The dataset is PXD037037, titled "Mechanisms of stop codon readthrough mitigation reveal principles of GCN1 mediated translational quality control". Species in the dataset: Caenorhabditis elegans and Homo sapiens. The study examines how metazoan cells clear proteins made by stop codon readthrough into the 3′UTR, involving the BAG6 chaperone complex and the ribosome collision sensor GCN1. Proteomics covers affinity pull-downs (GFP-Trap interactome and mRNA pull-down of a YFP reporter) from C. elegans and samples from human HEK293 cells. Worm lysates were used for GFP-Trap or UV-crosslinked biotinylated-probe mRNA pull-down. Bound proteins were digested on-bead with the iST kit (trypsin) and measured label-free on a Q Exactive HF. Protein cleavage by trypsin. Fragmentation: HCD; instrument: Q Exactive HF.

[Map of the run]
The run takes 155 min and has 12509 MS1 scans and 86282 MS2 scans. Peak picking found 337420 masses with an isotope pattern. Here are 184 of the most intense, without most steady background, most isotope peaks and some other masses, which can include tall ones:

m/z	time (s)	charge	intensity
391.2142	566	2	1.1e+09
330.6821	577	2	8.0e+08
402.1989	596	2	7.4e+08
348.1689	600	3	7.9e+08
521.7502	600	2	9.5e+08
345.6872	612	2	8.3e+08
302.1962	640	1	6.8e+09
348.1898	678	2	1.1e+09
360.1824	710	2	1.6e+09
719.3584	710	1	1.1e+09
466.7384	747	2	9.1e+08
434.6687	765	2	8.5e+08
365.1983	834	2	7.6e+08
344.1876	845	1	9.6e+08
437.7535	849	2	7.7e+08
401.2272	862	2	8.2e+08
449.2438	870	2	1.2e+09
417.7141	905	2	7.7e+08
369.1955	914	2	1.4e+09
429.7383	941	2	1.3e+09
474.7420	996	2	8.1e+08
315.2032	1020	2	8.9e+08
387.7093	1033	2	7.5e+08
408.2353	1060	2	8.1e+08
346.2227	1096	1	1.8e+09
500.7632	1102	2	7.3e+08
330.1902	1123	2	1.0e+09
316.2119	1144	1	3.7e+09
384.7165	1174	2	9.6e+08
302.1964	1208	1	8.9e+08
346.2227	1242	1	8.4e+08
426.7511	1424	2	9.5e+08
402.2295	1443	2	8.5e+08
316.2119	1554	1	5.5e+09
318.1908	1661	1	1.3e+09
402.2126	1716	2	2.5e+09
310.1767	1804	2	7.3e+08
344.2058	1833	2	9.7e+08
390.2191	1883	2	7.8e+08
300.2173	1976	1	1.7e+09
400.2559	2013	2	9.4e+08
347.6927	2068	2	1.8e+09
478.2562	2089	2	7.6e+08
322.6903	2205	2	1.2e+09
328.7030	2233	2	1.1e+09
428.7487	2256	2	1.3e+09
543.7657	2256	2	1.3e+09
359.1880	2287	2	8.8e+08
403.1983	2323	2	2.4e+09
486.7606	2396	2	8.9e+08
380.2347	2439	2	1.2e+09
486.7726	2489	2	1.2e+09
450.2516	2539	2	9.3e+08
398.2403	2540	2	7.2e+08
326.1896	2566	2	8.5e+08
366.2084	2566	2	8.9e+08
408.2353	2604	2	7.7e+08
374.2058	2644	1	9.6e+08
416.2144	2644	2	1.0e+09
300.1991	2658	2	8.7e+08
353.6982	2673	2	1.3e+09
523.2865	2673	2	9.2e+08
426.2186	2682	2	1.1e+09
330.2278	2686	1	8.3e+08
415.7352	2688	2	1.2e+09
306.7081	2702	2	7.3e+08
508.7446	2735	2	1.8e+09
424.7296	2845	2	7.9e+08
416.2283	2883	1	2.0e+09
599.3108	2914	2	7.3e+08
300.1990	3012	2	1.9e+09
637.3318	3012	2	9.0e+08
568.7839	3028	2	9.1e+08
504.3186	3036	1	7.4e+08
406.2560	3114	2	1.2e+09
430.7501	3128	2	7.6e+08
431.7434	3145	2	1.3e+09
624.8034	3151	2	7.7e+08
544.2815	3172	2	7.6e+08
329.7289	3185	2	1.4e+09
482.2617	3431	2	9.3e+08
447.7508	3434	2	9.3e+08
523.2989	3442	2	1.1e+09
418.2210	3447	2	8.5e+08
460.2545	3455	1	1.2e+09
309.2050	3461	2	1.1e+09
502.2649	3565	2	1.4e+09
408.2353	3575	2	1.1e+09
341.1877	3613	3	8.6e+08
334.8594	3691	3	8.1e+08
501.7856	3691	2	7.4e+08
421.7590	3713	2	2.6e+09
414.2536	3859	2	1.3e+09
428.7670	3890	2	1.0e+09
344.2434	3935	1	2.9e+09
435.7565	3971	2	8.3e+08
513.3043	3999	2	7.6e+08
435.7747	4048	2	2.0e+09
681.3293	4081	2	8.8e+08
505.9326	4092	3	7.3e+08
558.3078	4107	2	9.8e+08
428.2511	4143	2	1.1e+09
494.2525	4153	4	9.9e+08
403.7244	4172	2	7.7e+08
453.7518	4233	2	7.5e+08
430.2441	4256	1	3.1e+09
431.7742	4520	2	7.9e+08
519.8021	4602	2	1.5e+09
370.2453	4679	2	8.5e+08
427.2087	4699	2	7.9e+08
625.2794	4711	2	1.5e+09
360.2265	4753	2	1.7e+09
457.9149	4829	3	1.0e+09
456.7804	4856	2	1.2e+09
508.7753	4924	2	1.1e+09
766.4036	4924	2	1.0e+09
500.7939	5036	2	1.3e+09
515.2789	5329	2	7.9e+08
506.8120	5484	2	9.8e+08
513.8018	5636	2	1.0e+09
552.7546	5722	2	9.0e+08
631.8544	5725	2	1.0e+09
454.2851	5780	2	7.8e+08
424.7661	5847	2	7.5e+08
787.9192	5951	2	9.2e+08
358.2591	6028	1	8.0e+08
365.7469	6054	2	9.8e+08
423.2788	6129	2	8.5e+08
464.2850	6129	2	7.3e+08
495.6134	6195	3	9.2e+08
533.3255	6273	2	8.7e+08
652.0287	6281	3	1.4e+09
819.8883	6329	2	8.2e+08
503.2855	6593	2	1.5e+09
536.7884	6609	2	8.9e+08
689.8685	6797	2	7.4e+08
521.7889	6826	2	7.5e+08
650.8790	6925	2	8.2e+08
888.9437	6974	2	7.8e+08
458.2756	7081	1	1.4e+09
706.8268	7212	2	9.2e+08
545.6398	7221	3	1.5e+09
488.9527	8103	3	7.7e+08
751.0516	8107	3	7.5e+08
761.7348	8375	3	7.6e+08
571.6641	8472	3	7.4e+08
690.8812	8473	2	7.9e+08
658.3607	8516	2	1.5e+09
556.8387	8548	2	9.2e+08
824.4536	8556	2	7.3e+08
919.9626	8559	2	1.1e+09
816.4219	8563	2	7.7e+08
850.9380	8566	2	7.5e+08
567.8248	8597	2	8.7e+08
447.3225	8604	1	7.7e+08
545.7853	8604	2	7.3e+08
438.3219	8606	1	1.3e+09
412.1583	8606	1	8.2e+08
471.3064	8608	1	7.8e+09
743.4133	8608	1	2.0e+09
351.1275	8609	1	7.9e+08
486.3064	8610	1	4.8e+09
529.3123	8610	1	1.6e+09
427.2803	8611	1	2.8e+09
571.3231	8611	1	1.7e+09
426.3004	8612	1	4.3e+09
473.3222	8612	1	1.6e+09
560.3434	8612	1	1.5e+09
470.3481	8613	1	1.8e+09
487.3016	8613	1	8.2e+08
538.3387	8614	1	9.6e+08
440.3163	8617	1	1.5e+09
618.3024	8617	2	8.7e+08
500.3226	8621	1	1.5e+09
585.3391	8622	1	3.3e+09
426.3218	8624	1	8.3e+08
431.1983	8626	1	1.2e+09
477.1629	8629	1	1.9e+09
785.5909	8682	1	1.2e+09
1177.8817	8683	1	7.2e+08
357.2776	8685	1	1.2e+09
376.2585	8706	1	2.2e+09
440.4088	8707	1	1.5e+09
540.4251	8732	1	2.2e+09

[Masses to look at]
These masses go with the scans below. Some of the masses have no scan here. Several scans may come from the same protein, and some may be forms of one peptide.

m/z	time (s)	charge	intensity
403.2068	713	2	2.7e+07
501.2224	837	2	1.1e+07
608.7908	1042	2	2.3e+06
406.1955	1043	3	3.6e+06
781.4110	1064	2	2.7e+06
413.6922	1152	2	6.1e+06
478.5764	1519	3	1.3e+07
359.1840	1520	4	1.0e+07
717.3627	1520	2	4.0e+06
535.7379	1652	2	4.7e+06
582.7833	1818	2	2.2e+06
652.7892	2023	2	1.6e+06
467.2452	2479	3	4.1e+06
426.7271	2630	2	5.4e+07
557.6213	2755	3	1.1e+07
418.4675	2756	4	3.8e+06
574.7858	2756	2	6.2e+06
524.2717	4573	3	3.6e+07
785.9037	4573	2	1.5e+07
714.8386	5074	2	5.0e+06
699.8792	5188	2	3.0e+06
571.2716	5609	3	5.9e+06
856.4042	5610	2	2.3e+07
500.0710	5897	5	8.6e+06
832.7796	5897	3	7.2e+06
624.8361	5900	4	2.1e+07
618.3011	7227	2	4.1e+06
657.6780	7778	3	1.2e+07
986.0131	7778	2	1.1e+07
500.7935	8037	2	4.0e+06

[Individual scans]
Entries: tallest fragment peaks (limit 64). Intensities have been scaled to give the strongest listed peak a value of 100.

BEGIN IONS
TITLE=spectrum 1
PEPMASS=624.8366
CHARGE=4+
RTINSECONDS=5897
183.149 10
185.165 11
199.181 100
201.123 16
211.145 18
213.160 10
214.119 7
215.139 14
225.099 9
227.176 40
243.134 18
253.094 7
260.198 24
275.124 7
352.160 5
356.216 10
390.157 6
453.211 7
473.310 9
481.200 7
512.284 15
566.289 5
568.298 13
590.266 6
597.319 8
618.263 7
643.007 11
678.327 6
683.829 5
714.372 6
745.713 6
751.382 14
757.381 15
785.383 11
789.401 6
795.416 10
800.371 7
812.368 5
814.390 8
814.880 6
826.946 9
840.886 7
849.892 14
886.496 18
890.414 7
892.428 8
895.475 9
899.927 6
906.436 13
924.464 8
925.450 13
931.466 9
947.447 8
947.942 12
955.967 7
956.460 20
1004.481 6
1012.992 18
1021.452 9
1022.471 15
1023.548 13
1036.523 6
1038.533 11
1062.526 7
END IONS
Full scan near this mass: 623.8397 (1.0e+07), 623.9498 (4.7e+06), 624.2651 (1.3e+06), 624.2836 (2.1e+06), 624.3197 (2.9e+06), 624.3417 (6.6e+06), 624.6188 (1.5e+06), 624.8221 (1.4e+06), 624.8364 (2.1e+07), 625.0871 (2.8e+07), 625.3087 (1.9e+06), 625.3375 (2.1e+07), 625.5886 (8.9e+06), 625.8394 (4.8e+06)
Ion assignments: y2 +LK 260.198, y4 +NV 473.310, y8 886.496, y9 +H 1023.548, y9^2+ 512.284, y15^2+ 826.946, y16^2+ +H 895.475, y16^3+ 597.319, y17^3+ +H 643.007, y19^3+ +VD 714.372, y20^3+ +E 757.381, b2 +IL 227.176, b3 +E 356.216, b8 931.466, y18-NH3^2+ 1012.992, y19-NH3^2+ 1062.526, a2 199.181, int(VL-CO) 185.165, int(SL) 201.123, int(VL) 213.160, int(VN) 214.119, int(LE-CO) 215.139, int(HS) 225.099, int(LE) 243.134, int(DH) 253.094, int(HH) 275.124, int(VDH) 352.160, int(EVDH) 481.200
Matches:
- ILEVDHHSLINTTHENAVNVLK (0.90)
From: Disks large homolog 1 (dlg-1, G5ECY0)

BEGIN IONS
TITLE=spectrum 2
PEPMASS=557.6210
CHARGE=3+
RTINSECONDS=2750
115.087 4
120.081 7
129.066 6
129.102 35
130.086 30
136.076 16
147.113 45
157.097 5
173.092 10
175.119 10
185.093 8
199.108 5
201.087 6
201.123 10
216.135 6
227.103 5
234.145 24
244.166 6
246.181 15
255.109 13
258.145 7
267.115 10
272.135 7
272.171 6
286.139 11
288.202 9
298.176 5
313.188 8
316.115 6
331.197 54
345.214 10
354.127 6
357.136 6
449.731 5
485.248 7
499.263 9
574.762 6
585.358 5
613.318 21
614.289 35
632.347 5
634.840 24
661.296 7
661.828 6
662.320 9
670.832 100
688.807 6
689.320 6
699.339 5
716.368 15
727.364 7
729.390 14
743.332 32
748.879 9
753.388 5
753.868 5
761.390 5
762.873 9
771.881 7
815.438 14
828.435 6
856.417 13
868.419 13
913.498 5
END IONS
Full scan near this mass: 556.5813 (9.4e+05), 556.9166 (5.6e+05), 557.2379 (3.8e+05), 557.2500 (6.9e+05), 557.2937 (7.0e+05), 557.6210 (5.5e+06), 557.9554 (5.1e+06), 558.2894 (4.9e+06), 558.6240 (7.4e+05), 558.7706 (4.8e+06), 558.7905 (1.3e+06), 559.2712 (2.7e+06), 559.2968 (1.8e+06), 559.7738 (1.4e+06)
Ion assignments: y1 +K 147.113, y2 +S 234.145, y3 +P 331.197, y6 +NRD 716.368, y7 +V 815.438, b2 +DR 272.135, b4 +IN 499.263, b5 +D 614.289, b6 +E 743.332, b7 +L 856.417, b10^2+ +VNR 613.318, b11^2+ +D 670.832, b13^2+ +PS 762.873, y1-H2O 129.102, y1-NH3 130.086, y2-H2O 216.135, y3-H2O 313.188, y3-H2O^2+ 157.097, y6-NH3 699.339, b2-NH3 255.109, b11-H2O^2+ 661.828, b11-NH3^2+ 662.320, b13-H2O^2+ 753.868, int(PS) 185.093, int(VNRD) 485.248
Matches:
- DRINDELVNRDPSK (0.99)
From: Disks large homolog 1 (dlg-1, G5ECY0)

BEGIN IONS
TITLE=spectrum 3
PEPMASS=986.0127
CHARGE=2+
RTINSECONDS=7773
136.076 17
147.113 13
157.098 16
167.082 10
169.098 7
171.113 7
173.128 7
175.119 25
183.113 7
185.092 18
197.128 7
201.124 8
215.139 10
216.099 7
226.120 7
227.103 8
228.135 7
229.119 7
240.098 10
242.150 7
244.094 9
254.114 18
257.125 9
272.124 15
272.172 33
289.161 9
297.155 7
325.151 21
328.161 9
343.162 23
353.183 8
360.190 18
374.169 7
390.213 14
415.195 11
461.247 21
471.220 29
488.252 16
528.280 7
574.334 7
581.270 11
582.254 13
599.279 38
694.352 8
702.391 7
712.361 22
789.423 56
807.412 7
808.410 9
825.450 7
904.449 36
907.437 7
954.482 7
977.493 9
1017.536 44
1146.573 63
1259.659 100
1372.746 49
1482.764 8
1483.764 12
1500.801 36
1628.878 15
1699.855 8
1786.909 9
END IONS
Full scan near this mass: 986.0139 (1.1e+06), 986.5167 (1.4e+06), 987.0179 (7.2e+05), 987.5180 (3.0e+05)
Ion assignments: y1 +R 175.119, y2 +N 289.161, y3 +T 390.213, y4 +A 461.247, y5 +L 574.334, y6 +Q 702.391, y7 +S 789.423, y8 +D 904.449, y9 +L 1017.536, y10 +E 1146.573, y11 +L 1259.659, y12 +I 1372.746, y13 +Q 1500.801, y14 +Q 1628.878, y16 +SA 1786.909, b2 +PS 185.092, b3 +S 272.124, b4 +A 343.162, b5 +Q 471.220, b6 +Q 599.279, b7 +I 712.361, b8 +L 825.450, b9 +E 954.482, y13-NH3 1483.764, b2-H2O 167.082, b3-H2O 254.114, b4-H2O 325.151, b6-H2O 581.270, b6-NH3 582.254, b7-H2O 694.352, a2 157.098, p-NH3^2+ 977.493, int(LD-CO) 201.124, int(SQ) 216.099, int(LD) 229.119, int(QI) 242.150, int(QQ) 257.125, int(AQQ) 328.161, int(SSAQ) 374.169, int(SAQQ) 415.195
Matches:
- PSSAQQILELDSQLATNR (0.99)
From: Disks large homolog 1 (dlg-1, G5ECY0)

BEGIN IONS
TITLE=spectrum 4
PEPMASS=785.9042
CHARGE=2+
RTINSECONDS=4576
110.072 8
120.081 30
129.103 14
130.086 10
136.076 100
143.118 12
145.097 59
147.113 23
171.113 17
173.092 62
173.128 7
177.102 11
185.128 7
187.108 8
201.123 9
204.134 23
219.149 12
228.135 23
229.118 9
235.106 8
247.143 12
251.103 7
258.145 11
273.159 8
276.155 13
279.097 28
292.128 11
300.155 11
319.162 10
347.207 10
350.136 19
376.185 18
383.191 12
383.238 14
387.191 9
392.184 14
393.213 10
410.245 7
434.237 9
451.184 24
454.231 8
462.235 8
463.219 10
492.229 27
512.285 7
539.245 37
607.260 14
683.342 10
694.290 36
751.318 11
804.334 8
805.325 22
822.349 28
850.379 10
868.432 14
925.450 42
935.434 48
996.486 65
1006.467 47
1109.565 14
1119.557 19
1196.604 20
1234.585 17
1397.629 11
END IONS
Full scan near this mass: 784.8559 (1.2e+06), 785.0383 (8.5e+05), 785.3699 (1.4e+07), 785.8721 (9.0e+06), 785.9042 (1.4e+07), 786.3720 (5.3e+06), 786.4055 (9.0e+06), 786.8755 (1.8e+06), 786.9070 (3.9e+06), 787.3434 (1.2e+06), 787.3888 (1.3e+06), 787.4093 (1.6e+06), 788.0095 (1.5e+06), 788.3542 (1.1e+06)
Ion assignments: y1 +K 147.113, y3 +HV 383.238, y4 +E 512.285, y6 +GN 683.342, y8 +GQ 868.432, y9 +G 925.450, y10 +A 996.486, y11 +I 1109.565, y12 +S 1196.604, b2 +GL 171.113, b3 +G 228.135, b5 +FS 462.235, y1-H2O 129.103, y1-NH3 130.086, a2 143.118, a5 434.237, int(GFS) 292.128, imm H 110.072, imm F 120.081
Matches:
- GLGFSIAGGQGNEHVK (0.99)
From: Disks large homolog 1 (dlg-1, G5ECY0)
Another precursor seems to contribute: TAYDLALQSDSEEK (2+, m/z 785.37): b2 173.092, y2 276.155, b4 451.184, y4 492.229, y5 607.260, y6 694.290, y7 822.349, y8 935.434, y9 1006.467, y10 1119.557, y11 1234.585

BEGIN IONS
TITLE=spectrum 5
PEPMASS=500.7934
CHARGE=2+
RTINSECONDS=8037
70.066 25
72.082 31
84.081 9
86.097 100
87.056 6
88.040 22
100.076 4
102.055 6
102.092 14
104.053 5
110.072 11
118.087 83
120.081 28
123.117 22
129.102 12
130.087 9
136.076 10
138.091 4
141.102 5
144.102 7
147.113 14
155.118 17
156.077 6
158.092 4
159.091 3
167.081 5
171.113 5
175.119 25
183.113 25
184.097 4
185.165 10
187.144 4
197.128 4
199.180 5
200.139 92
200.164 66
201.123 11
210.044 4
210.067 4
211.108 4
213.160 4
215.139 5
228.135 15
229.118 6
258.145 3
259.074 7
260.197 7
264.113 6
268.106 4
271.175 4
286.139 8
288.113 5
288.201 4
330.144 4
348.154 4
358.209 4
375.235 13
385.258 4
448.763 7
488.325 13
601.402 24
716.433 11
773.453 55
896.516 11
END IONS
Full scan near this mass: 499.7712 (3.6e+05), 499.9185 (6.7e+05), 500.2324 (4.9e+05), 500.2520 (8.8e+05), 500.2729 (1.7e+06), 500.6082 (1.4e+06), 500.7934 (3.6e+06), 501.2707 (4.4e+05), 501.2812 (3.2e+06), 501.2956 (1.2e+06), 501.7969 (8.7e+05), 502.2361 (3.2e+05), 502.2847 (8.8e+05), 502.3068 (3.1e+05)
Ion assignments: y1 +R 175.119, y2 +L 288.201, y3 +S 375.235, y4 +L 488.325, y5 +L 601.402, y6 +D 716.433, y7 +G 773.453, b2 +NL 228.135, y1-NH3 158.092, y2-NH3 271.175, y3-NH3 358.209, b2-NH3 211.108, a1 87.056, a2 200.139, int(LGD) 286.139, imm L/I 86.097, imm D 88.040
Matches:
- NLGDLLSLR (0.99)
From: UTP--glucose-1-phosphate uridylyltransferase (CELE_D1005.2, Q18910)

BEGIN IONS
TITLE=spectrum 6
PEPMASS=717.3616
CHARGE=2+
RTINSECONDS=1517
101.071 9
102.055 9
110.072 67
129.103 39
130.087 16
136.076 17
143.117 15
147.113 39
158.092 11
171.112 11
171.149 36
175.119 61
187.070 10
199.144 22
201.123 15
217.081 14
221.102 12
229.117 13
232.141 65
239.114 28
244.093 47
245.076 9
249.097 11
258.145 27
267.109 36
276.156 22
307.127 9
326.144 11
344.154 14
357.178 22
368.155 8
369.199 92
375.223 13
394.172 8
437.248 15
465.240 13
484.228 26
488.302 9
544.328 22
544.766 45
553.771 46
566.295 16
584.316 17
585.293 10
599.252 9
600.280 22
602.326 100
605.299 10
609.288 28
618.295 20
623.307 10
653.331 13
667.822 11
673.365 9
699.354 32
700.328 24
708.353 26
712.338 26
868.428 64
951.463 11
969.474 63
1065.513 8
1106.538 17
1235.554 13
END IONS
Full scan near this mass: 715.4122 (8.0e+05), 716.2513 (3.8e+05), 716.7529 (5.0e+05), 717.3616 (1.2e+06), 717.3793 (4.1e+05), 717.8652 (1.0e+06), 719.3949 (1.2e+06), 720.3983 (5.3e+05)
Ion assignments: y1 +R 175.119, y2 +G 232.141, y3 +H 369.199, y4 +D 484.228, y5 +D 599.252, y6 +I 712.338, y8 +GV 868.428, y9 +T 969.474, y10 +H 1106.538, y10^2+ 553.771, y11^2+ +E 618.295, y12^2+ +V 667.822, b2 +VV 199.144, b4 +EH 465.240, b5 +T 566.295, b6 +G 623.307, b10 1065.513, y1-NH3 158.092, y9-H2O 951.463, y10-H2O^2+ 544.766, y11-H2O^2+ 609.288, b6-H2O 605.299, a2 171.149, a4 437.248, p-H2O^2+ 708.353, int(VE-CO) 201.123, int(HT-H2O) 221.102, int(VE) 229.117, int(HT) 239.114, int(EH-H2O) 249.097, int(TGV) 258.145, int(EH) 267.109, int(EHT) 368.155, imm E 102.055, imm H 110.072
Matches:
- VVEHTGVIDDHGR (0.99)
From: Disks large homolog 1 (dlg-1, G5ECY0)

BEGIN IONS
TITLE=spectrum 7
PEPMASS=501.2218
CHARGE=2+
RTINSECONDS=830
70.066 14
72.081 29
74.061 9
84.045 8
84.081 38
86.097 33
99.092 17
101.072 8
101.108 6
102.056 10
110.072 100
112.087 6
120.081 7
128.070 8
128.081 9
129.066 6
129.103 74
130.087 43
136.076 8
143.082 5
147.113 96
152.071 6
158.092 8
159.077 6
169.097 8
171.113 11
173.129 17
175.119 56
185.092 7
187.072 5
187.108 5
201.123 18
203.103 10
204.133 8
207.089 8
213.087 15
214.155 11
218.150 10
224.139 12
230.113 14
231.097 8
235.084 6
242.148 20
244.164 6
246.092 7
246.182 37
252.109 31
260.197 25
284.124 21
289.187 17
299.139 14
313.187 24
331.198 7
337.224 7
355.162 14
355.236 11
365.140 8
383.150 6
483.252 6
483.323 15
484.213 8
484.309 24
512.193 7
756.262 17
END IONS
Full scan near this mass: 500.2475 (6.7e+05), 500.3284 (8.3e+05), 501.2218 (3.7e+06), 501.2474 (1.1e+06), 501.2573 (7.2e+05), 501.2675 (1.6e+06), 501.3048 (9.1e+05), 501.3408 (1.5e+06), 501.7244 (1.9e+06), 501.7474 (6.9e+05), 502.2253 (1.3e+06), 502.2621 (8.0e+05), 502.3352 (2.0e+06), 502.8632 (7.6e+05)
Ion assignments: y1 +K 147.113, y2 +V 246.182, b2 +HN 252.109, b3 +M 383.150, b4 +E 512.193, b6 +ED 756.262, y1-H2O 129.103, y1-NH3 130.087, b2-NH3 235.084, b3-H2O 365.140, imm V 72.081, imm E-H2O 84.045, imm K-NH3 84.081, imm K 101.108, imm E 102.056, imm H 110.072
Matches:
- HNMEEDVK (0.99)
From: Disks large homolog 1 (dlg-1, G5ECY0)

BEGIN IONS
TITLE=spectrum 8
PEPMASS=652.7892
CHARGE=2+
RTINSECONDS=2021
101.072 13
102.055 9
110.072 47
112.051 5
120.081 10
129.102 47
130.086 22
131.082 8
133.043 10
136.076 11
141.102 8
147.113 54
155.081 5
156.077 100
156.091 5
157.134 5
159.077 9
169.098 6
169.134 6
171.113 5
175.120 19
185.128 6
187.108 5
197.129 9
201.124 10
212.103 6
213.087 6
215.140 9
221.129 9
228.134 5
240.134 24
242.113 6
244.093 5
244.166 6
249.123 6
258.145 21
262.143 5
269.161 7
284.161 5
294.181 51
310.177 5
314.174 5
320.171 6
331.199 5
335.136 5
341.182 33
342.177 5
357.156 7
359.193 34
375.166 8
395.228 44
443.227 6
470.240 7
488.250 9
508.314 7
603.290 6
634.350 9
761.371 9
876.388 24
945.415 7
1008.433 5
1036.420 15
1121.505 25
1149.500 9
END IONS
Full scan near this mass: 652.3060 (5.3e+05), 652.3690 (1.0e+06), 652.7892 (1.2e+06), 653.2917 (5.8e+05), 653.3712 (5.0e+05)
Ion assignments: y1 +H 156.077, y2 +I 269.161, b2 +RY 320.171, b5 +PGE 603.290, b8 +GTD 876.388, b9 +C(cam) 1036.420, b10 +I 1149.500, a10 1121.505, int(GEG) 244.093, imm E 102.055, imm H 110.072, imm C(cam) 133.043, imm Y 136.076
Matches:
- RYPGEGTDC(cam)IH (0.99)
From: TransThyretin-Related family domain (ttr-24, Q9XXR4)

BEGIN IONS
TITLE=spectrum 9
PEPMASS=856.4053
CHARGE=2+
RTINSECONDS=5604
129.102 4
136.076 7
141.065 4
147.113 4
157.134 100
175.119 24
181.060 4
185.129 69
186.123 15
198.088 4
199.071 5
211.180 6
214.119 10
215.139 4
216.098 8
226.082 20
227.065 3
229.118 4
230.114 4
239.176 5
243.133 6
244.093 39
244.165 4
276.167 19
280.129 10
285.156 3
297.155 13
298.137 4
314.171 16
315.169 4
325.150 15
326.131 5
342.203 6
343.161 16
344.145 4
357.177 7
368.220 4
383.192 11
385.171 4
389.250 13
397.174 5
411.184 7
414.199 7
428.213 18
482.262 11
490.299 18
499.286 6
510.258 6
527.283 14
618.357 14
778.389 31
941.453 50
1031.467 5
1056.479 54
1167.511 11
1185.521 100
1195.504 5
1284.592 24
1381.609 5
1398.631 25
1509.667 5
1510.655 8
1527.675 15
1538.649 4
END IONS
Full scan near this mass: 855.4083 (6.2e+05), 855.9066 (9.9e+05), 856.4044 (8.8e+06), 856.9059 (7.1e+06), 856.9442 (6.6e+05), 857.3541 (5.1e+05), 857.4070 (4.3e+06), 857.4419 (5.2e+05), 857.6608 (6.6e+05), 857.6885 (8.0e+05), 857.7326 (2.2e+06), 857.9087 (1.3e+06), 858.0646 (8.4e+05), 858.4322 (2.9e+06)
Ion assignments: y1 +R 175.119, y2 +T 276.167, y3 +L 389.250, y4 +T 490.299, y5 +Q 618.357, y6 +C(cam) 778.389, y7 +Y 941.453, y8 +D 1056.479, y9 +E 1185.521, y10 +V 1284.592, y11 +N 1398.631, y12 +E 1527.675, b2 +AI 185.129, b3 +E 314.171, b4 +N 428.213, b5 +V 527.283, y9-H2O 1167.511, y11-NH3 1381.609, y12-H2O 1509.667, y12-NH3 1510.655, b4-NH3 411.184, b5-NH3 510.258, a2 157.134, a5 499.286, int(NV-CO) 186.123, int(NV) 214.119, int(TL) 215.139, int(EN-CO) 216.098, int(EN-H2O) 226.082, int(VE) 229.118, int(QT) 230.114, int(IE) 243.133, int(EN) 244.093, int(ENV-H2O) 325.150, int(ENV) 343.161, int(VED) 344.145, int(IEN) 357.177, imm Y 136.076
Matches:
- AIENVEDYC(cam)QTLTR (0.99)
From: Disks large homolog 1 (dlg-1, G5ECY0)

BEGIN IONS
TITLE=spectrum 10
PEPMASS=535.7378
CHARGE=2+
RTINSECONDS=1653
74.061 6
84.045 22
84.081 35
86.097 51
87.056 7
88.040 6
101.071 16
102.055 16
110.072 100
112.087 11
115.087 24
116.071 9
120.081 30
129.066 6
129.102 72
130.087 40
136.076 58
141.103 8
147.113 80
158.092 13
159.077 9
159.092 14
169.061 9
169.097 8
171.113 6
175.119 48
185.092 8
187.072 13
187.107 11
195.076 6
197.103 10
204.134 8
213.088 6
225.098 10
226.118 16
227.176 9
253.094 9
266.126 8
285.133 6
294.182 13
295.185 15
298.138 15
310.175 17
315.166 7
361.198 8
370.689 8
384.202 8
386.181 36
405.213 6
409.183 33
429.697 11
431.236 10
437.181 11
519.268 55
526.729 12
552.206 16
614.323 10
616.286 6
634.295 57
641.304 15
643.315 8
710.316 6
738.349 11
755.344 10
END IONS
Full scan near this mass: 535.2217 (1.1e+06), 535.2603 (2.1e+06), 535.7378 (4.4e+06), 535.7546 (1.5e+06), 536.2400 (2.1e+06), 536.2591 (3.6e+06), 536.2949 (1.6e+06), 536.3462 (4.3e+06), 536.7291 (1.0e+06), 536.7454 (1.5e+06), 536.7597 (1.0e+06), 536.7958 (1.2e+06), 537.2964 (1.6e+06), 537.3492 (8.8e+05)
Ion assignments: y1 +R 175.119, y2 +W 361.198, y4 +GT 519.268, y5 +D 634.295, y6^2+ +H 386.181, y7^2+ +S 429.697, b2 +(pyro)-QT 213.088, b4 +SH 437.181, b5 +D 552.206, y1-NH3 158.092, y5-H2O 616.286, b2-H2O 195.076, a1 84.045, a2 185.092, a4 409.183, p-H2O^2+ 526.729, imm T 74.061, imm D 88.040, imm Q 101.071, imm H 110.072, imm R-NH3 112.087, imm W 159.092
Matches:
- (pyro)-QTSHDGTWR (0.99)
From: Disks large homolog 1 (dlg-1, G5ECY0)

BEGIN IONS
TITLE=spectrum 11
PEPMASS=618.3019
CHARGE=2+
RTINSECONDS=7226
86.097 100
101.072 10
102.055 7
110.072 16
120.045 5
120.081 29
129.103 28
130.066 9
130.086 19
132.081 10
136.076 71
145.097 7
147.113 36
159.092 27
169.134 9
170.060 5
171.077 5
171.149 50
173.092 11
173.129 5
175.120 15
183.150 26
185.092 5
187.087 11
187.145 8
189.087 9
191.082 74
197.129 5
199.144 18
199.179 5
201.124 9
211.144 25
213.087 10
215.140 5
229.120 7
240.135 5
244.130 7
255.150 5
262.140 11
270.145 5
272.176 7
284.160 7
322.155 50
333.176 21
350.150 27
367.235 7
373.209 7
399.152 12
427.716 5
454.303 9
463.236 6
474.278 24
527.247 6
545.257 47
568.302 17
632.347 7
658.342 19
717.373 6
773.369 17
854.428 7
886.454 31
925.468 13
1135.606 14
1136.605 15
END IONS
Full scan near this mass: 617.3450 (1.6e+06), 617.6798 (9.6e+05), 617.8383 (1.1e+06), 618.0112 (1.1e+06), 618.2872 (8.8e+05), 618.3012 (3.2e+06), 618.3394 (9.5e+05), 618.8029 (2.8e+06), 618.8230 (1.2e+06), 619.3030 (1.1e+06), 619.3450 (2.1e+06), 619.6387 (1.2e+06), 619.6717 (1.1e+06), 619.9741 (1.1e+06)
Ion assignments: y1 +K 147.113, y3 +GE 333.176, y5 +PD 545.257, y6 +L 658.342, y7 +D 773.369, y8 +L 886.454, b2 +YW 350.150, b3 +L 463.236, y1-H2O 129.103, y1-NH3 130.086, y5-H2O 527.247, a2 322.155, int(LP-CO) 183.150, int(PD-CO) 185.092, int(LD-CO) 201.124, int(LP) 211.144, int(PD) 213.087, int(LD) 229.120, int(PDGE) 399.152, imm L/I 86.097, imm E 102.055, imm Y 136.076, imm W 159.092
Matches:
- YWLDLPDGEK (0.99)
From: HMG box domain-containing protein (swsn-3, Q9BL39)

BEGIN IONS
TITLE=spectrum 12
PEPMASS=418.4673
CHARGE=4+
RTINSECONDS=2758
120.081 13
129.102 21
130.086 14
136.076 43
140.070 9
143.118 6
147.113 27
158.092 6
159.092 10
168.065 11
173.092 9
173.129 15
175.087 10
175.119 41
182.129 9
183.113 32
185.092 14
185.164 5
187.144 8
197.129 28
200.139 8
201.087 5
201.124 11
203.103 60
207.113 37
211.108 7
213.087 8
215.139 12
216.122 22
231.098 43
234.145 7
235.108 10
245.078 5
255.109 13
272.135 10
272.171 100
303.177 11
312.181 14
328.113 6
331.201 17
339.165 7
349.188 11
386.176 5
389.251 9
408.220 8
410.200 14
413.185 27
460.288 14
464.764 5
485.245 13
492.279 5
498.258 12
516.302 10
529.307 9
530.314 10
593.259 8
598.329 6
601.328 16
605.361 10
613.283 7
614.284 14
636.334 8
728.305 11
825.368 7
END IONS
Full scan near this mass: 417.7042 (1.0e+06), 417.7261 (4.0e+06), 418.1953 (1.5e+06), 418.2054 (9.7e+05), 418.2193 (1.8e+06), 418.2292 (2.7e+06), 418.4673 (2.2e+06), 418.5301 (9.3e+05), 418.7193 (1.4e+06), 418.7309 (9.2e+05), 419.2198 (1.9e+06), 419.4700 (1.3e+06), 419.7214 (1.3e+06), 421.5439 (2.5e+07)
Same neutral mass as scan 2, in a different charge state and at about the same time. Recurring here: scan 2's b2, b5, y1, y2 and y3.
Ion assignments: y1 +K 147.113, y2 +S 234.145, y3 +P 331.201, y7^2+ 408.220, y8^2+ +L 464.764, b2 +DR 272.135, b5 +IND 614.284, y1-H2O 129.102, y1-NH3 130.086, b2-NH3 255.109
Matches:
- DRINDELVNRDPSK (0.90)
From: Disks large homolog 1 (dlg-1, G5ECY0)

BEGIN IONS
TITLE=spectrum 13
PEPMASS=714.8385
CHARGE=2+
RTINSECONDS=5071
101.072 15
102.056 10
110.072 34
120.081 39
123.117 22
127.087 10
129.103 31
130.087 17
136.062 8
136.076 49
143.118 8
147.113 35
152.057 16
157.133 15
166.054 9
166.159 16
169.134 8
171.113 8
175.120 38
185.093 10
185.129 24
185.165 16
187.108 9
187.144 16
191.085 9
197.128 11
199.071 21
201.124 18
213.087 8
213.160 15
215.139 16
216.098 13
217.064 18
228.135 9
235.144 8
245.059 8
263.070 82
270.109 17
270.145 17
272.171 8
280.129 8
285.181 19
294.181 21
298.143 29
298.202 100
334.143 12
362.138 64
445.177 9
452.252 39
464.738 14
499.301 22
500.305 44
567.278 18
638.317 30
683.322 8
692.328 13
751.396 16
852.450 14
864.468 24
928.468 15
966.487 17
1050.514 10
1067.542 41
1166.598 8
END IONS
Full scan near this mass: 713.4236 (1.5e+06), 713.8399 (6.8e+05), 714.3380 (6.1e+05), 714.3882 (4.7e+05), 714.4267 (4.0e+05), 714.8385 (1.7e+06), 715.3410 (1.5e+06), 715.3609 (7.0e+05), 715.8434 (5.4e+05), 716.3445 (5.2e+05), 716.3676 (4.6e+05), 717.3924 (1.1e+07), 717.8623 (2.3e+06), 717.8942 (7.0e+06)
Ion assignments: y1 +K 147.113, y2 +F 294.181, y4 +GT 452.252, y5 +D 567.278, y6 +A 638.317, y7 +L 751.396, y8 +T 852.450, y9 +N 966.487, y10 +T 1067.542, y11 +V 1166.598, b2 +M(ox)D 263.070, b3 +V 362.138, y1-H2O 129.103, y1-NH3 130.087, y10-NH3 1050.514, b2-CH4SO 199.071, b2-H2O 245.059, b3-CH4SO 298.143, b4-H2O 445.177, a3 334.143, imm F 120.081
Matches:
- M(ox)DVTNTLADGTFK (0.99)
From: a variant or close relative of TransThyretin-Related family domain (ttr-24, Q9XXR4)

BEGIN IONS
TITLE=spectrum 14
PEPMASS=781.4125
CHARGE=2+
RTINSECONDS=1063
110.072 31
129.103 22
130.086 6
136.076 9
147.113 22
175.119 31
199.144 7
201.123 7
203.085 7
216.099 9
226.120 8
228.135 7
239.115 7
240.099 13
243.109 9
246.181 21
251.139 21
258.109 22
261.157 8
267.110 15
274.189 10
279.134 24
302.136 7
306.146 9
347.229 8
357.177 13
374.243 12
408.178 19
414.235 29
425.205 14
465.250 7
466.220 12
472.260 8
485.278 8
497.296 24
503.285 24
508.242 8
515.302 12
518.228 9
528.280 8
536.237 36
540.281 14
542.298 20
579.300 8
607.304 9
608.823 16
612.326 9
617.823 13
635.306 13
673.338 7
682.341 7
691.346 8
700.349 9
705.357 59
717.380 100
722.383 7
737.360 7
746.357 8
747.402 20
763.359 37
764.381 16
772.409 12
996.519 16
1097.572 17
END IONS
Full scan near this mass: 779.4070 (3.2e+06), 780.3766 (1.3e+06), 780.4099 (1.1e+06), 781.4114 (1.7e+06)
Against scan 6, the neutral mass is about 128.10 Da heavier. Recurring here: that scan's b2 and b4. Shifted by that mass, divided by the ion's charge: scan 6's y3 to 497.296 (y4 here), y4 to 612.326 (y5 here), y8 to 996.519 (y9 here), y9 to 1097.572 (y10 here), y10^2+ to 617.823 (y11^2+ here).
Ion assignments: y1 +K 147.113, y4 +HGR 497.296, y5 +D 612.326, y9 996.519, y10 +T 1097.572, y11^2+ +H 617.823, y12^2+ +E 682.341, b2 +VV 199.144, b4 +EH 465.250, b7 +TGV 722.383, y1-H2O 129.103, y1-NH3 130.086, y10-H2O^2+ 540.281, y11-H2O^2+ 608.823, y12-H2O^2+ 673.338, p-H2O^2+ 772.409, int(DHGR) 466.220, imm H 110.072
Matches:
- VVEHTGVIDDHGRK (0.99)
From: Disks large homolog 1 (dlg-1, G5ECY0)

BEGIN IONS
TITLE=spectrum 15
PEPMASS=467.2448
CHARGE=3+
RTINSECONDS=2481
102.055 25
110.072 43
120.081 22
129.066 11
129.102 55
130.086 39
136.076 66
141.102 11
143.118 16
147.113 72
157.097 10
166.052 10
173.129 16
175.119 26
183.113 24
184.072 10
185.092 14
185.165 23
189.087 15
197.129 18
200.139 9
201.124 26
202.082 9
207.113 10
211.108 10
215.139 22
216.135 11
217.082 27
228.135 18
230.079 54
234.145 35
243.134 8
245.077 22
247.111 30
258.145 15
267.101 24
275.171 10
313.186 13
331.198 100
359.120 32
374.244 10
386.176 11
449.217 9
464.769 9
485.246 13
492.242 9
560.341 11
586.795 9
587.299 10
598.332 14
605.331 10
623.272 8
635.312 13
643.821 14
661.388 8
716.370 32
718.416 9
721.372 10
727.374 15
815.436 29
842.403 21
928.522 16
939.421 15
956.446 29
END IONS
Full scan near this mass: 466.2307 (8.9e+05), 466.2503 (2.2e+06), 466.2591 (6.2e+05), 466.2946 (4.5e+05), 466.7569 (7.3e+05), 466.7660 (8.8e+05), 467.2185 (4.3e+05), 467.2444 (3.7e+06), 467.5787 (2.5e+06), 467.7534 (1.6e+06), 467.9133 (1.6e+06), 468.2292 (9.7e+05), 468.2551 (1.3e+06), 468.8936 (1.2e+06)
Against scan 12, this peptide measures about 271.13 Da lighter. Shared peaks include scan 12's y1, y2, y3 and y8^2+.
Ion assignments: y1 +K 147.113, y2 +S 234.145, y3 +P 331.198, y6 +NRD 716.370, y7 +V 815.436, y8 +L 928.522, y8^2+ 464.769, y10^2+ +DE 586.795, y11^2+ +N 643.821, b2 +IN 228.135, y1-H2O 129.102, y1-NH3 130.086, y2-H2O 216.135, y3-H2O 313.186, y3-H2O^2+ 157.097, y11-NH3^2+ 635.312, b2-NH3 211.108, a2 200.139, int(NDE) 359.120, int(NRD) 386.176, int(VNRD) 485.246, imm E 102.055, y10^2+ isotope 587.299
Matches:
- INDELVNRDPSK (0.99)
From: Disks large homolog 1 (dlg-1, G5ECY0)

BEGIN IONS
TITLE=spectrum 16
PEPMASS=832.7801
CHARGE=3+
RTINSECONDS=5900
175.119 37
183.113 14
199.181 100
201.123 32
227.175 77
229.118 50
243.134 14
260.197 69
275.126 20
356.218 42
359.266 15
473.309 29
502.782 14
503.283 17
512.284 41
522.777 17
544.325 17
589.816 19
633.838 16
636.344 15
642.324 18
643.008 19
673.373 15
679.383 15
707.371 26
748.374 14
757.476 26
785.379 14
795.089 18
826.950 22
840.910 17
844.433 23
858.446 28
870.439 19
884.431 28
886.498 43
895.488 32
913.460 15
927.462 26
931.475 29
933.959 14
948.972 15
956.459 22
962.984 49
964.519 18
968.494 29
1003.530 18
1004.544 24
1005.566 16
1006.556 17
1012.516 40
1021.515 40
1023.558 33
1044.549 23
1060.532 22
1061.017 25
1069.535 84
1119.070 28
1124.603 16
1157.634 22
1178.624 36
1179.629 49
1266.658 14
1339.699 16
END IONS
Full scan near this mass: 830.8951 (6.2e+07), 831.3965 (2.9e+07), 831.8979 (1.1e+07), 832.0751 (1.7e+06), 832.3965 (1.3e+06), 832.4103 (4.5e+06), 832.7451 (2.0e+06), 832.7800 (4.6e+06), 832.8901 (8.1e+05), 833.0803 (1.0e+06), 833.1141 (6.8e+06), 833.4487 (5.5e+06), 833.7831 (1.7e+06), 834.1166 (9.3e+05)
Same neutral mass as scan 1, at another charge and at about the same time. The peaks in common include scan 1's b3, y2, y4, y8, y9, y9^2+, y15^2+ and y16^2+.
Ion assignments: y2 +LK 260.197, y3 +V 359.266, y4 +N 473.309, y8 886.498, y9 +H 1023.558, y9^2+ 512.284, y10 +T 1124.603, y12 +NT 1339.699, y15^2+ +SLI 826.950, y16^2+ +H 895.488, y21^3+ 795.089, b2 +IL 227.175, b3 +E 356.218, b6 +VDH 707.371, b7 +H 844.433, b9 +SL 1044.549, b9^2+ 522.777, b10 +I 1157.634, b11^2+ +N 636.344, b15^2+ 870.439, b16^2+ +N 927.462, b17^2+ +A 962.984, b18^2+ +V 1012.516, b19^2+ +N 1069.535, b20^2+ +V 1119.070, y9-H2O^2+ 503.283, b8-H2O 913.460, b19-H2O^2+ 1060.532, b19-NH3^2+ 1061.017, a2 199.181, int(SL-H2O) 183.113, int(SL) 201.123, int(EV) 229.118, int(LE) 243.134, int(HH) 275.126
Matches:
- ILEVDHHSLINTTHENAVNVLK (0.99)
From: Disks large homolog 1 (dlg-1, G5ECY0)

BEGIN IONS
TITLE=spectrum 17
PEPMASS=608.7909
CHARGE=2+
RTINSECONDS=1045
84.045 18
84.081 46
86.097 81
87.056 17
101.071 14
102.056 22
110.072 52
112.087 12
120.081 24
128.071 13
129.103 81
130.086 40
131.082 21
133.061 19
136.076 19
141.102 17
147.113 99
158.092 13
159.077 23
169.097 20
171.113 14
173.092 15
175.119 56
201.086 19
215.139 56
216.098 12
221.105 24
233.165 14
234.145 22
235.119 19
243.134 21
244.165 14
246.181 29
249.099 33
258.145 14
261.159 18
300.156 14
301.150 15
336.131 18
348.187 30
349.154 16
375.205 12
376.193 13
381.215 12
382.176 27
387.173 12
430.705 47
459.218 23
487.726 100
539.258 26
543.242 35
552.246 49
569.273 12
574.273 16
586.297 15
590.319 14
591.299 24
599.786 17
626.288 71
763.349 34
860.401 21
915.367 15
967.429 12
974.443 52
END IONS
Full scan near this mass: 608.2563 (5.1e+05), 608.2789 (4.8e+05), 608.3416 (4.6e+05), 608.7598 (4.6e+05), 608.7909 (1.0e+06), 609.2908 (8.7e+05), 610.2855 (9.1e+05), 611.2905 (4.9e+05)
Ion assignments: y1 +R 175.119, y3 +NS 376.193, y4 +Y 539.258, y5 +S 626.288, y6 +H 763.349, y6^2+ 382.176, y7 +P 860.401, y7^2+ 430.705, y8^2+ +G 459.218, y9 +G 974.443, y9^2+ 487.726, y10^2+ +E 552.246, b2 +LE 243.134, b3 +G 300.156, y1-NH3 158.092, y10-H2O^2+ 543.242, a2 215.139, p-H2O^2+ 599.786, int(PH) 235.119, imm E-H2O 84.045, imm L/I 86.097, imm N 87.056, imm E 102.056, imm H 110.072, imm R-NH3 112.087, imm Y 136.076
Matches:
- LEGGPHSYNSR (0.99)
From: Disks large homolog 1 (dlg-1, G5ECY0)

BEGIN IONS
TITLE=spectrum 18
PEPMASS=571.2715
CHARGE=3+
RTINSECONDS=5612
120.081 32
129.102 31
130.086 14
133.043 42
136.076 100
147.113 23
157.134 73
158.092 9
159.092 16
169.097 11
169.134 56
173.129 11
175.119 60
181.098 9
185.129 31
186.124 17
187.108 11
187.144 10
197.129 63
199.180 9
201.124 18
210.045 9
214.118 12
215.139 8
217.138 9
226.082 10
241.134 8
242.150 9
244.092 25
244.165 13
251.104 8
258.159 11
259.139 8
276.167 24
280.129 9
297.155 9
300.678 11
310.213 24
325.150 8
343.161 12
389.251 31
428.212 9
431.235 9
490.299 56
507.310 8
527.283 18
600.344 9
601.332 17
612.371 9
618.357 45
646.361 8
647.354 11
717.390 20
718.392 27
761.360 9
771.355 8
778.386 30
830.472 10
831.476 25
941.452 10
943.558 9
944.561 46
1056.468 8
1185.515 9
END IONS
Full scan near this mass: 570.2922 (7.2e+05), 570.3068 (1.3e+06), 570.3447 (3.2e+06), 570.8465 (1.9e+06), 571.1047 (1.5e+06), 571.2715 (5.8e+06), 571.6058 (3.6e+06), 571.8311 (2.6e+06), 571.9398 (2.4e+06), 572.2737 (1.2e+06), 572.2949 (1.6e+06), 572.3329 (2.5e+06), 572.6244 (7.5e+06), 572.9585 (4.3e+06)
The same neutral mass as scan 9, in a different charge state and at about the same time. The peaks in common include scan 9's y1, y2, y3, y4, y5, y6, y7 and y9.
Ion assignments: y1 +R 175.119, y2 +T 276.167, y3 +L 389.251, y4 +T 490.299, y5 +Q 618.357, y6 +C(cam) 778.386, y7 +Y 941.452, y9 +ED 1185.515, b2 +AI 185.129, b4 +EN 428.212, b5 +V 527.283, b7 +ED 771.355, y1-NH3 158.092, y2-H2O 258.159, y2-NH3 259.139, y3-H2O^2+ 186.124, y5-H2O 600.344, y5-NH3 601.332, y5-H2O^2+ 300.678, y6-NH3 761.360, a2 157.134, int(TL-CO) 187.144, int(TL-H2O) 197.129, int(NV) 214.118, int(TL) 215.139, int(EN-H2O) 226.082, int(EN) 244.092, int(ENV-H2O) 325.150, int(ENV) 343.161, imm C(cam) 133.043, imm Y 136.076
Matches:
- AIENVEDYC(cam)QTLTR (0.99)
From: Disks large homolog 1 (dlg-1, G5ECY0)

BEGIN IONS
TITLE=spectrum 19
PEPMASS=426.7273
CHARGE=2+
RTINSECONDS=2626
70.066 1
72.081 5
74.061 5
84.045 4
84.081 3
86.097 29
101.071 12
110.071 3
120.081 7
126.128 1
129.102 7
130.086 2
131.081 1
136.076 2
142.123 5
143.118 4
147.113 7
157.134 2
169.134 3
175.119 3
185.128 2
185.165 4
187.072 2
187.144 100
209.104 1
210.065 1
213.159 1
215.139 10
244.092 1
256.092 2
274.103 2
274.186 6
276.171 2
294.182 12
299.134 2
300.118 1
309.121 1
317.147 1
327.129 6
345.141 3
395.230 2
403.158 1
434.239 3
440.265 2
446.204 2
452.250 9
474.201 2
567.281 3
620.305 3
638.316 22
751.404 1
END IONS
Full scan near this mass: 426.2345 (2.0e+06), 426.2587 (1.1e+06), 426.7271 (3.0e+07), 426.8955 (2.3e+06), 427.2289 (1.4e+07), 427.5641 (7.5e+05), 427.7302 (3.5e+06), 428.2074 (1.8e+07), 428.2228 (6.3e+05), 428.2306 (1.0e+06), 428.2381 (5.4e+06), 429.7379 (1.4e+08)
Ion assignments: y1 +K 147.113, y2 +F 294.182, y3 +T 395.230, y4 +G 452.250, y5 +D 567.281, y6 +A 638.316, y7 +I 751.404, b2 +TI 215.139, y1-H2O 129.102, y1-NH3 130.086, y2-H2O 276.171, y4-H2O 434.239, y6-H2O 620.305, a1 74.061, a2 187.144, int(IA-CO) 157.134, int(IA) 185.128, int(AD) 187.072, int(ADG) 244.092, int(DGT-H2O) 256.092, int(DGT) 274.103, int(ADGT) 345.141, imm K-NH3 84.081, imm L/I 86.097, imm F 120.081
Matches:
- TIADGTFK (0.50)
- TLADGTFK (0.50)
From: TransThyretin-Related family domain (ttr-24, Q9XXR4)

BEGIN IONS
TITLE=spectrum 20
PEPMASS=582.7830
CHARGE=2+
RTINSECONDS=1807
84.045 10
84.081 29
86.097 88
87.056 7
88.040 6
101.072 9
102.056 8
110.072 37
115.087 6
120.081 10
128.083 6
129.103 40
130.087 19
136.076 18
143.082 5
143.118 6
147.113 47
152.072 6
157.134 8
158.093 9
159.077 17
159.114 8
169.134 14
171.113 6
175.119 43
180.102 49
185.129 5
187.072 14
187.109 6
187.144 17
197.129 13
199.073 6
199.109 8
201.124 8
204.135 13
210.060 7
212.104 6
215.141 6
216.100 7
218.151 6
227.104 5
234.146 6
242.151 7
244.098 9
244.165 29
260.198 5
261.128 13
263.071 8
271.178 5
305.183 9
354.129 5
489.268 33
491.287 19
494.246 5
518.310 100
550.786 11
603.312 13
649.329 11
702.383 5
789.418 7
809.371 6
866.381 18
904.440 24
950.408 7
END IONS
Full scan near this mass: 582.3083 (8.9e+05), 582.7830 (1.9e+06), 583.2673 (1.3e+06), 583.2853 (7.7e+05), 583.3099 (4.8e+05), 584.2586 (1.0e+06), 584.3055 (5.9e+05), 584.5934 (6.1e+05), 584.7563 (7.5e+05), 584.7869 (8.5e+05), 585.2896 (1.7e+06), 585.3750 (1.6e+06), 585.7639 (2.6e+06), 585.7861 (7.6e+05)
Ion assignments: y1 +K 147.113, y2 +G 204.135, y3 +T 305.183, y5 +PS 489.268, y6 +N 603.312, y7 +V 702.383, y8 +S 789.418, y9 +D 904.440, b2 +LM(ox) 261.128, y1-H2O 129.103, y1-NH3 130.087, y2-NH3 187.109, b2-CH4SO 197.129, p-CH4SO^2+ 550.786, imm K-NH3 84.081, imm L/I 86.097, imm N 87.056, imm D 88.040
Matches:
- LM(ox)DSVNPSTGK (0.99)
From: Aldehyde dehydrogenase domain-containing protein (alh-10, Q18822)

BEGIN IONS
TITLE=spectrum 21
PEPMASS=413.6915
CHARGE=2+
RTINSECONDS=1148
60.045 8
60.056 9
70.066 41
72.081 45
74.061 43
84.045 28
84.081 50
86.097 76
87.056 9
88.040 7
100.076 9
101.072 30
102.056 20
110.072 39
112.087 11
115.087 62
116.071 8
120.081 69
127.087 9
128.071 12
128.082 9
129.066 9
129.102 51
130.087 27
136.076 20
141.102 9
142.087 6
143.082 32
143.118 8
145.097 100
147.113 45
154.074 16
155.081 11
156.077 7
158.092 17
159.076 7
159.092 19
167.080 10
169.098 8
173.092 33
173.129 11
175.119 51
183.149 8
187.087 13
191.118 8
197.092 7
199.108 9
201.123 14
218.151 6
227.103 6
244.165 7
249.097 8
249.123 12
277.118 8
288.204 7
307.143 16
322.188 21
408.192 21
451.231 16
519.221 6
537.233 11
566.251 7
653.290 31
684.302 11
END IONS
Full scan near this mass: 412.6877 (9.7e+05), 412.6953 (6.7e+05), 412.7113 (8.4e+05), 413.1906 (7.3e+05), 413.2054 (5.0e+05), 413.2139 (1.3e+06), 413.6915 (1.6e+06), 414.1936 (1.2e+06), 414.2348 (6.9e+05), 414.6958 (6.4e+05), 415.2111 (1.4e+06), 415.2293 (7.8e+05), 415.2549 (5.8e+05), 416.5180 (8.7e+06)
Ion assignments: y1 +K 147.113, y2 +C(cam) 307.143, y3 +T 408.192, y4 +E 537.233, y5 +F 684.302, b2 +AA 143.082, y1-H2O 129.102, y1-NH3 130.087, y4-H2O 519.221, a2 115.087, imm T 74.061, imm E-H2O 84.045, imm K-NH3 84.081, imm E 102.056, imm F 120.081
Matches:
- AAFETC(cam)K (0.99)
From: Neprilysin (nep-22, Q22763)

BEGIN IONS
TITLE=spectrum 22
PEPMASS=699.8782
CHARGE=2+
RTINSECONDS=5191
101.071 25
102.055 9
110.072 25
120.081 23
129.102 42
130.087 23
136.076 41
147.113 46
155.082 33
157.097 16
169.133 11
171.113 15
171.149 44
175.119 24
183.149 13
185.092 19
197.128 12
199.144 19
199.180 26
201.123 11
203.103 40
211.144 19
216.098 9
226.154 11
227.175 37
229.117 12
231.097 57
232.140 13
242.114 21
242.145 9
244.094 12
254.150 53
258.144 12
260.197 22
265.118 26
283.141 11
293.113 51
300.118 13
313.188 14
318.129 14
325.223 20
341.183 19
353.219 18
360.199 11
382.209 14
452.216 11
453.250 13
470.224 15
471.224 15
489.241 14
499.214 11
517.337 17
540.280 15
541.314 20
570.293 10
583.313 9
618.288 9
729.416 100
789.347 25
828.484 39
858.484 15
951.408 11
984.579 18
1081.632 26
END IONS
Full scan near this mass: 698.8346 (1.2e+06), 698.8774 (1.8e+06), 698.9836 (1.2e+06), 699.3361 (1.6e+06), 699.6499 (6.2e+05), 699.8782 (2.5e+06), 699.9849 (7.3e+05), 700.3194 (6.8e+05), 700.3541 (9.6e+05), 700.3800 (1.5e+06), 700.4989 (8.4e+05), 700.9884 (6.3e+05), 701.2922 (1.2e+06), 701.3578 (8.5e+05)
Ion assignments: y1 +K 147.113, y2 +L 260.197, y5 +GTV 517.337, y7 +PD 729.416, y8 +V 828.484, y10 +GV 984.579, y11 +P 1081.632, y11^2+ 541.314, b2 +TE 231.097, b3 +S 318.129, y1-H2O 129.102, y1-NH3 130.087, b3-H2O 300.118, a2 203.103, int(SPG) 242.114, int(PGV) 254.150, int(GTV) 258.144, int(SPGV) 341.183, int(PGVV) 353.219, int(PDGTV) 470.224, int(PDGTVL) 583.313, imm E 102.055
Matches:
- TESPGVVPDGTVLK (0.99)
From: UTP--glucose-1-phosphate uridylyltransferase (CELE_D1005.2, Q18910)

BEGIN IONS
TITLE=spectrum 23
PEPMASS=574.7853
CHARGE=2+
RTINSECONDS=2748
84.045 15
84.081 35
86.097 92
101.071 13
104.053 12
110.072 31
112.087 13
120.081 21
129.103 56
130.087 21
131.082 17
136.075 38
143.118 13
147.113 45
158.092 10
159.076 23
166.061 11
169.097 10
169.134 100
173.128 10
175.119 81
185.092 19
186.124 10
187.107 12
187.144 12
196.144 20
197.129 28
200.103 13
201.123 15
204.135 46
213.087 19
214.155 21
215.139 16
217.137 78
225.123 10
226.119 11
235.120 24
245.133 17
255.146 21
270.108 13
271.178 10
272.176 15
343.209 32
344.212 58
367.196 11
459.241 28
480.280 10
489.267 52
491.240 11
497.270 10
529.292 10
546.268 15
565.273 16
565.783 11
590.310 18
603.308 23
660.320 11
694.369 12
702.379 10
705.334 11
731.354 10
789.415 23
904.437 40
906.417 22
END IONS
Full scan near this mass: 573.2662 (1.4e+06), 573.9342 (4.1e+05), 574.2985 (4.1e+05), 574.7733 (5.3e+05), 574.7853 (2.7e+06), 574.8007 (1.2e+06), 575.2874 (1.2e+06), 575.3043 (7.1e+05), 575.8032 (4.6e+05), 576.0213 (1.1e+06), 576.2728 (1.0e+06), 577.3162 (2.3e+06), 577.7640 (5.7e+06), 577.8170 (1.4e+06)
Relative to scan 20, this peptide measures about 16.00 Da lighter. Shared peaks include scan 20's y1, y2, y5, y6, y7, y8 and y9. Moved by the same mass: that scan's b2 to 245.133.
Ion assignments: y1 +K 147.113, y2 +G 204.135, y5 +PST 489.267, y6 +N 603.308, y7 +V 702.379, y8 +S 789.415, y9 +D 904.437, b2 +LM 245.133, y1-H2O 129.103, y1-NH3 130.087, y2-H2O 186.124, y2-NH3 187.107, a2 217.137, p-H2O^2+ 565.783, imm K-NH3 84.081, imm L/I 86.097, imm M 104.053
Matches:
- LMDSVNPSTGK (0.99)
From: Aldehyde dehydrogenase domain-containing protein (alh-10, Q18822)

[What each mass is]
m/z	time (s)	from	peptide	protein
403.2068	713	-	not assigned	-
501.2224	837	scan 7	HNMEEDVK	dlg-1
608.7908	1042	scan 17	LEGGPHSYNSR	dlg-1
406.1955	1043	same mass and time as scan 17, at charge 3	LEGGPHSYNSR	dlg-1
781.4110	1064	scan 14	VVEHTGVIDDHGRK	dlg-1
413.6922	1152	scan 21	AAFETC(cam)K	nep-22
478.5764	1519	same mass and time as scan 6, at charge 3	VVEHTGVIDDHGR	dlg-1
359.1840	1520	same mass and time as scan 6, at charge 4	VVEHTGVIDDHGR	dlg-1
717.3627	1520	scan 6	VVEHTGVIDDHGR	dlg-1
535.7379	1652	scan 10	(pyro)-QTSHDGTWR	dlg-1
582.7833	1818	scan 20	LM(ox)DSVNPSTGK	alh-10
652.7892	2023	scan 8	RYPGEGTDC(cam)IH	ttr-24
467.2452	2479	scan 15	INDELVNRDPSK	dlg-1
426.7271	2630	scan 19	TIADGTFK (I or L uncertain)	ttr-24
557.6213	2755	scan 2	DRINDELVNRDPSK	dlg-1
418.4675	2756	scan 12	DRINDELVNRDPSK	dlg-1
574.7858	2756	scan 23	LMDSVNPSTGK	alh-10
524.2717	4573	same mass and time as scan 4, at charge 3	GLGFSIAGGQGNEHVK	dlg-1
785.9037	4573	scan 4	GLGFSIAGGQGNEHVK	dlg-1
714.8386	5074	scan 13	M(ox)DVTNTLADGTFK	a variant or close relative of ttr-24
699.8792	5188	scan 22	TESPGVVPDGTVLK	UTP--glucose-1-phosphate uridylyltransferase (Q18910)
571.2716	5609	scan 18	AIENVEDYC(cam)QTLTR	dlg-1
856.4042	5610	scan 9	AIENVEDYC(cam)QTLTR	dlg-1
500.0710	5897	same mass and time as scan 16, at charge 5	ILEVDHHSLINTTHENAVNVLK	dlg-1
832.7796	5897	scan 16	ILEVDHHSLINTTHENAVNVLK	dlg-1
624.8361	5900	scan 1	ILEVDHHSLINTTHENAVNVLK	dlg-1
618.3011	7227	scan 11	YWLDLPDGEK	swsn-3
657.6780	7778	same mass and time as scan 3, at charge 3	PSSAQQILELDSQLATNR	dlg-1
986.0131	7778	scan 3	PSSAQQILELDSQLATNR	dlg-1
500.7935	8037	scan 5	NLGDLLSLR	UTP--glucose-1-phosphate uridylyltransferase (Q18910)

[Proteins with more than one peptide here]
- Scans 1, 2, 3, 4, 6, 7, 9, 10, 12, 14, 15, 16, 17 and 18: 11 peptides of Disks large homolog 1 (dlg-1, G5ECY0). These scans cover residues 12-25, 82-92, 159-167, 184-197, 370-385, 413-434, 780-793, 821-828 and 887-904 of its 967 residues.
- Scans 5 and 22: 2 peptides of UTP--glucose-1-phosphate uridylyltransferase (CELE_D1005.2, Q18910). These scans cover residues 356-364 and 442-455 of its 462 residues.
- Scans 8, 13 and 19: 3 peptides of TransThyretin-Related family domain (ttr-24, Q9XXR4) or of its close relatives.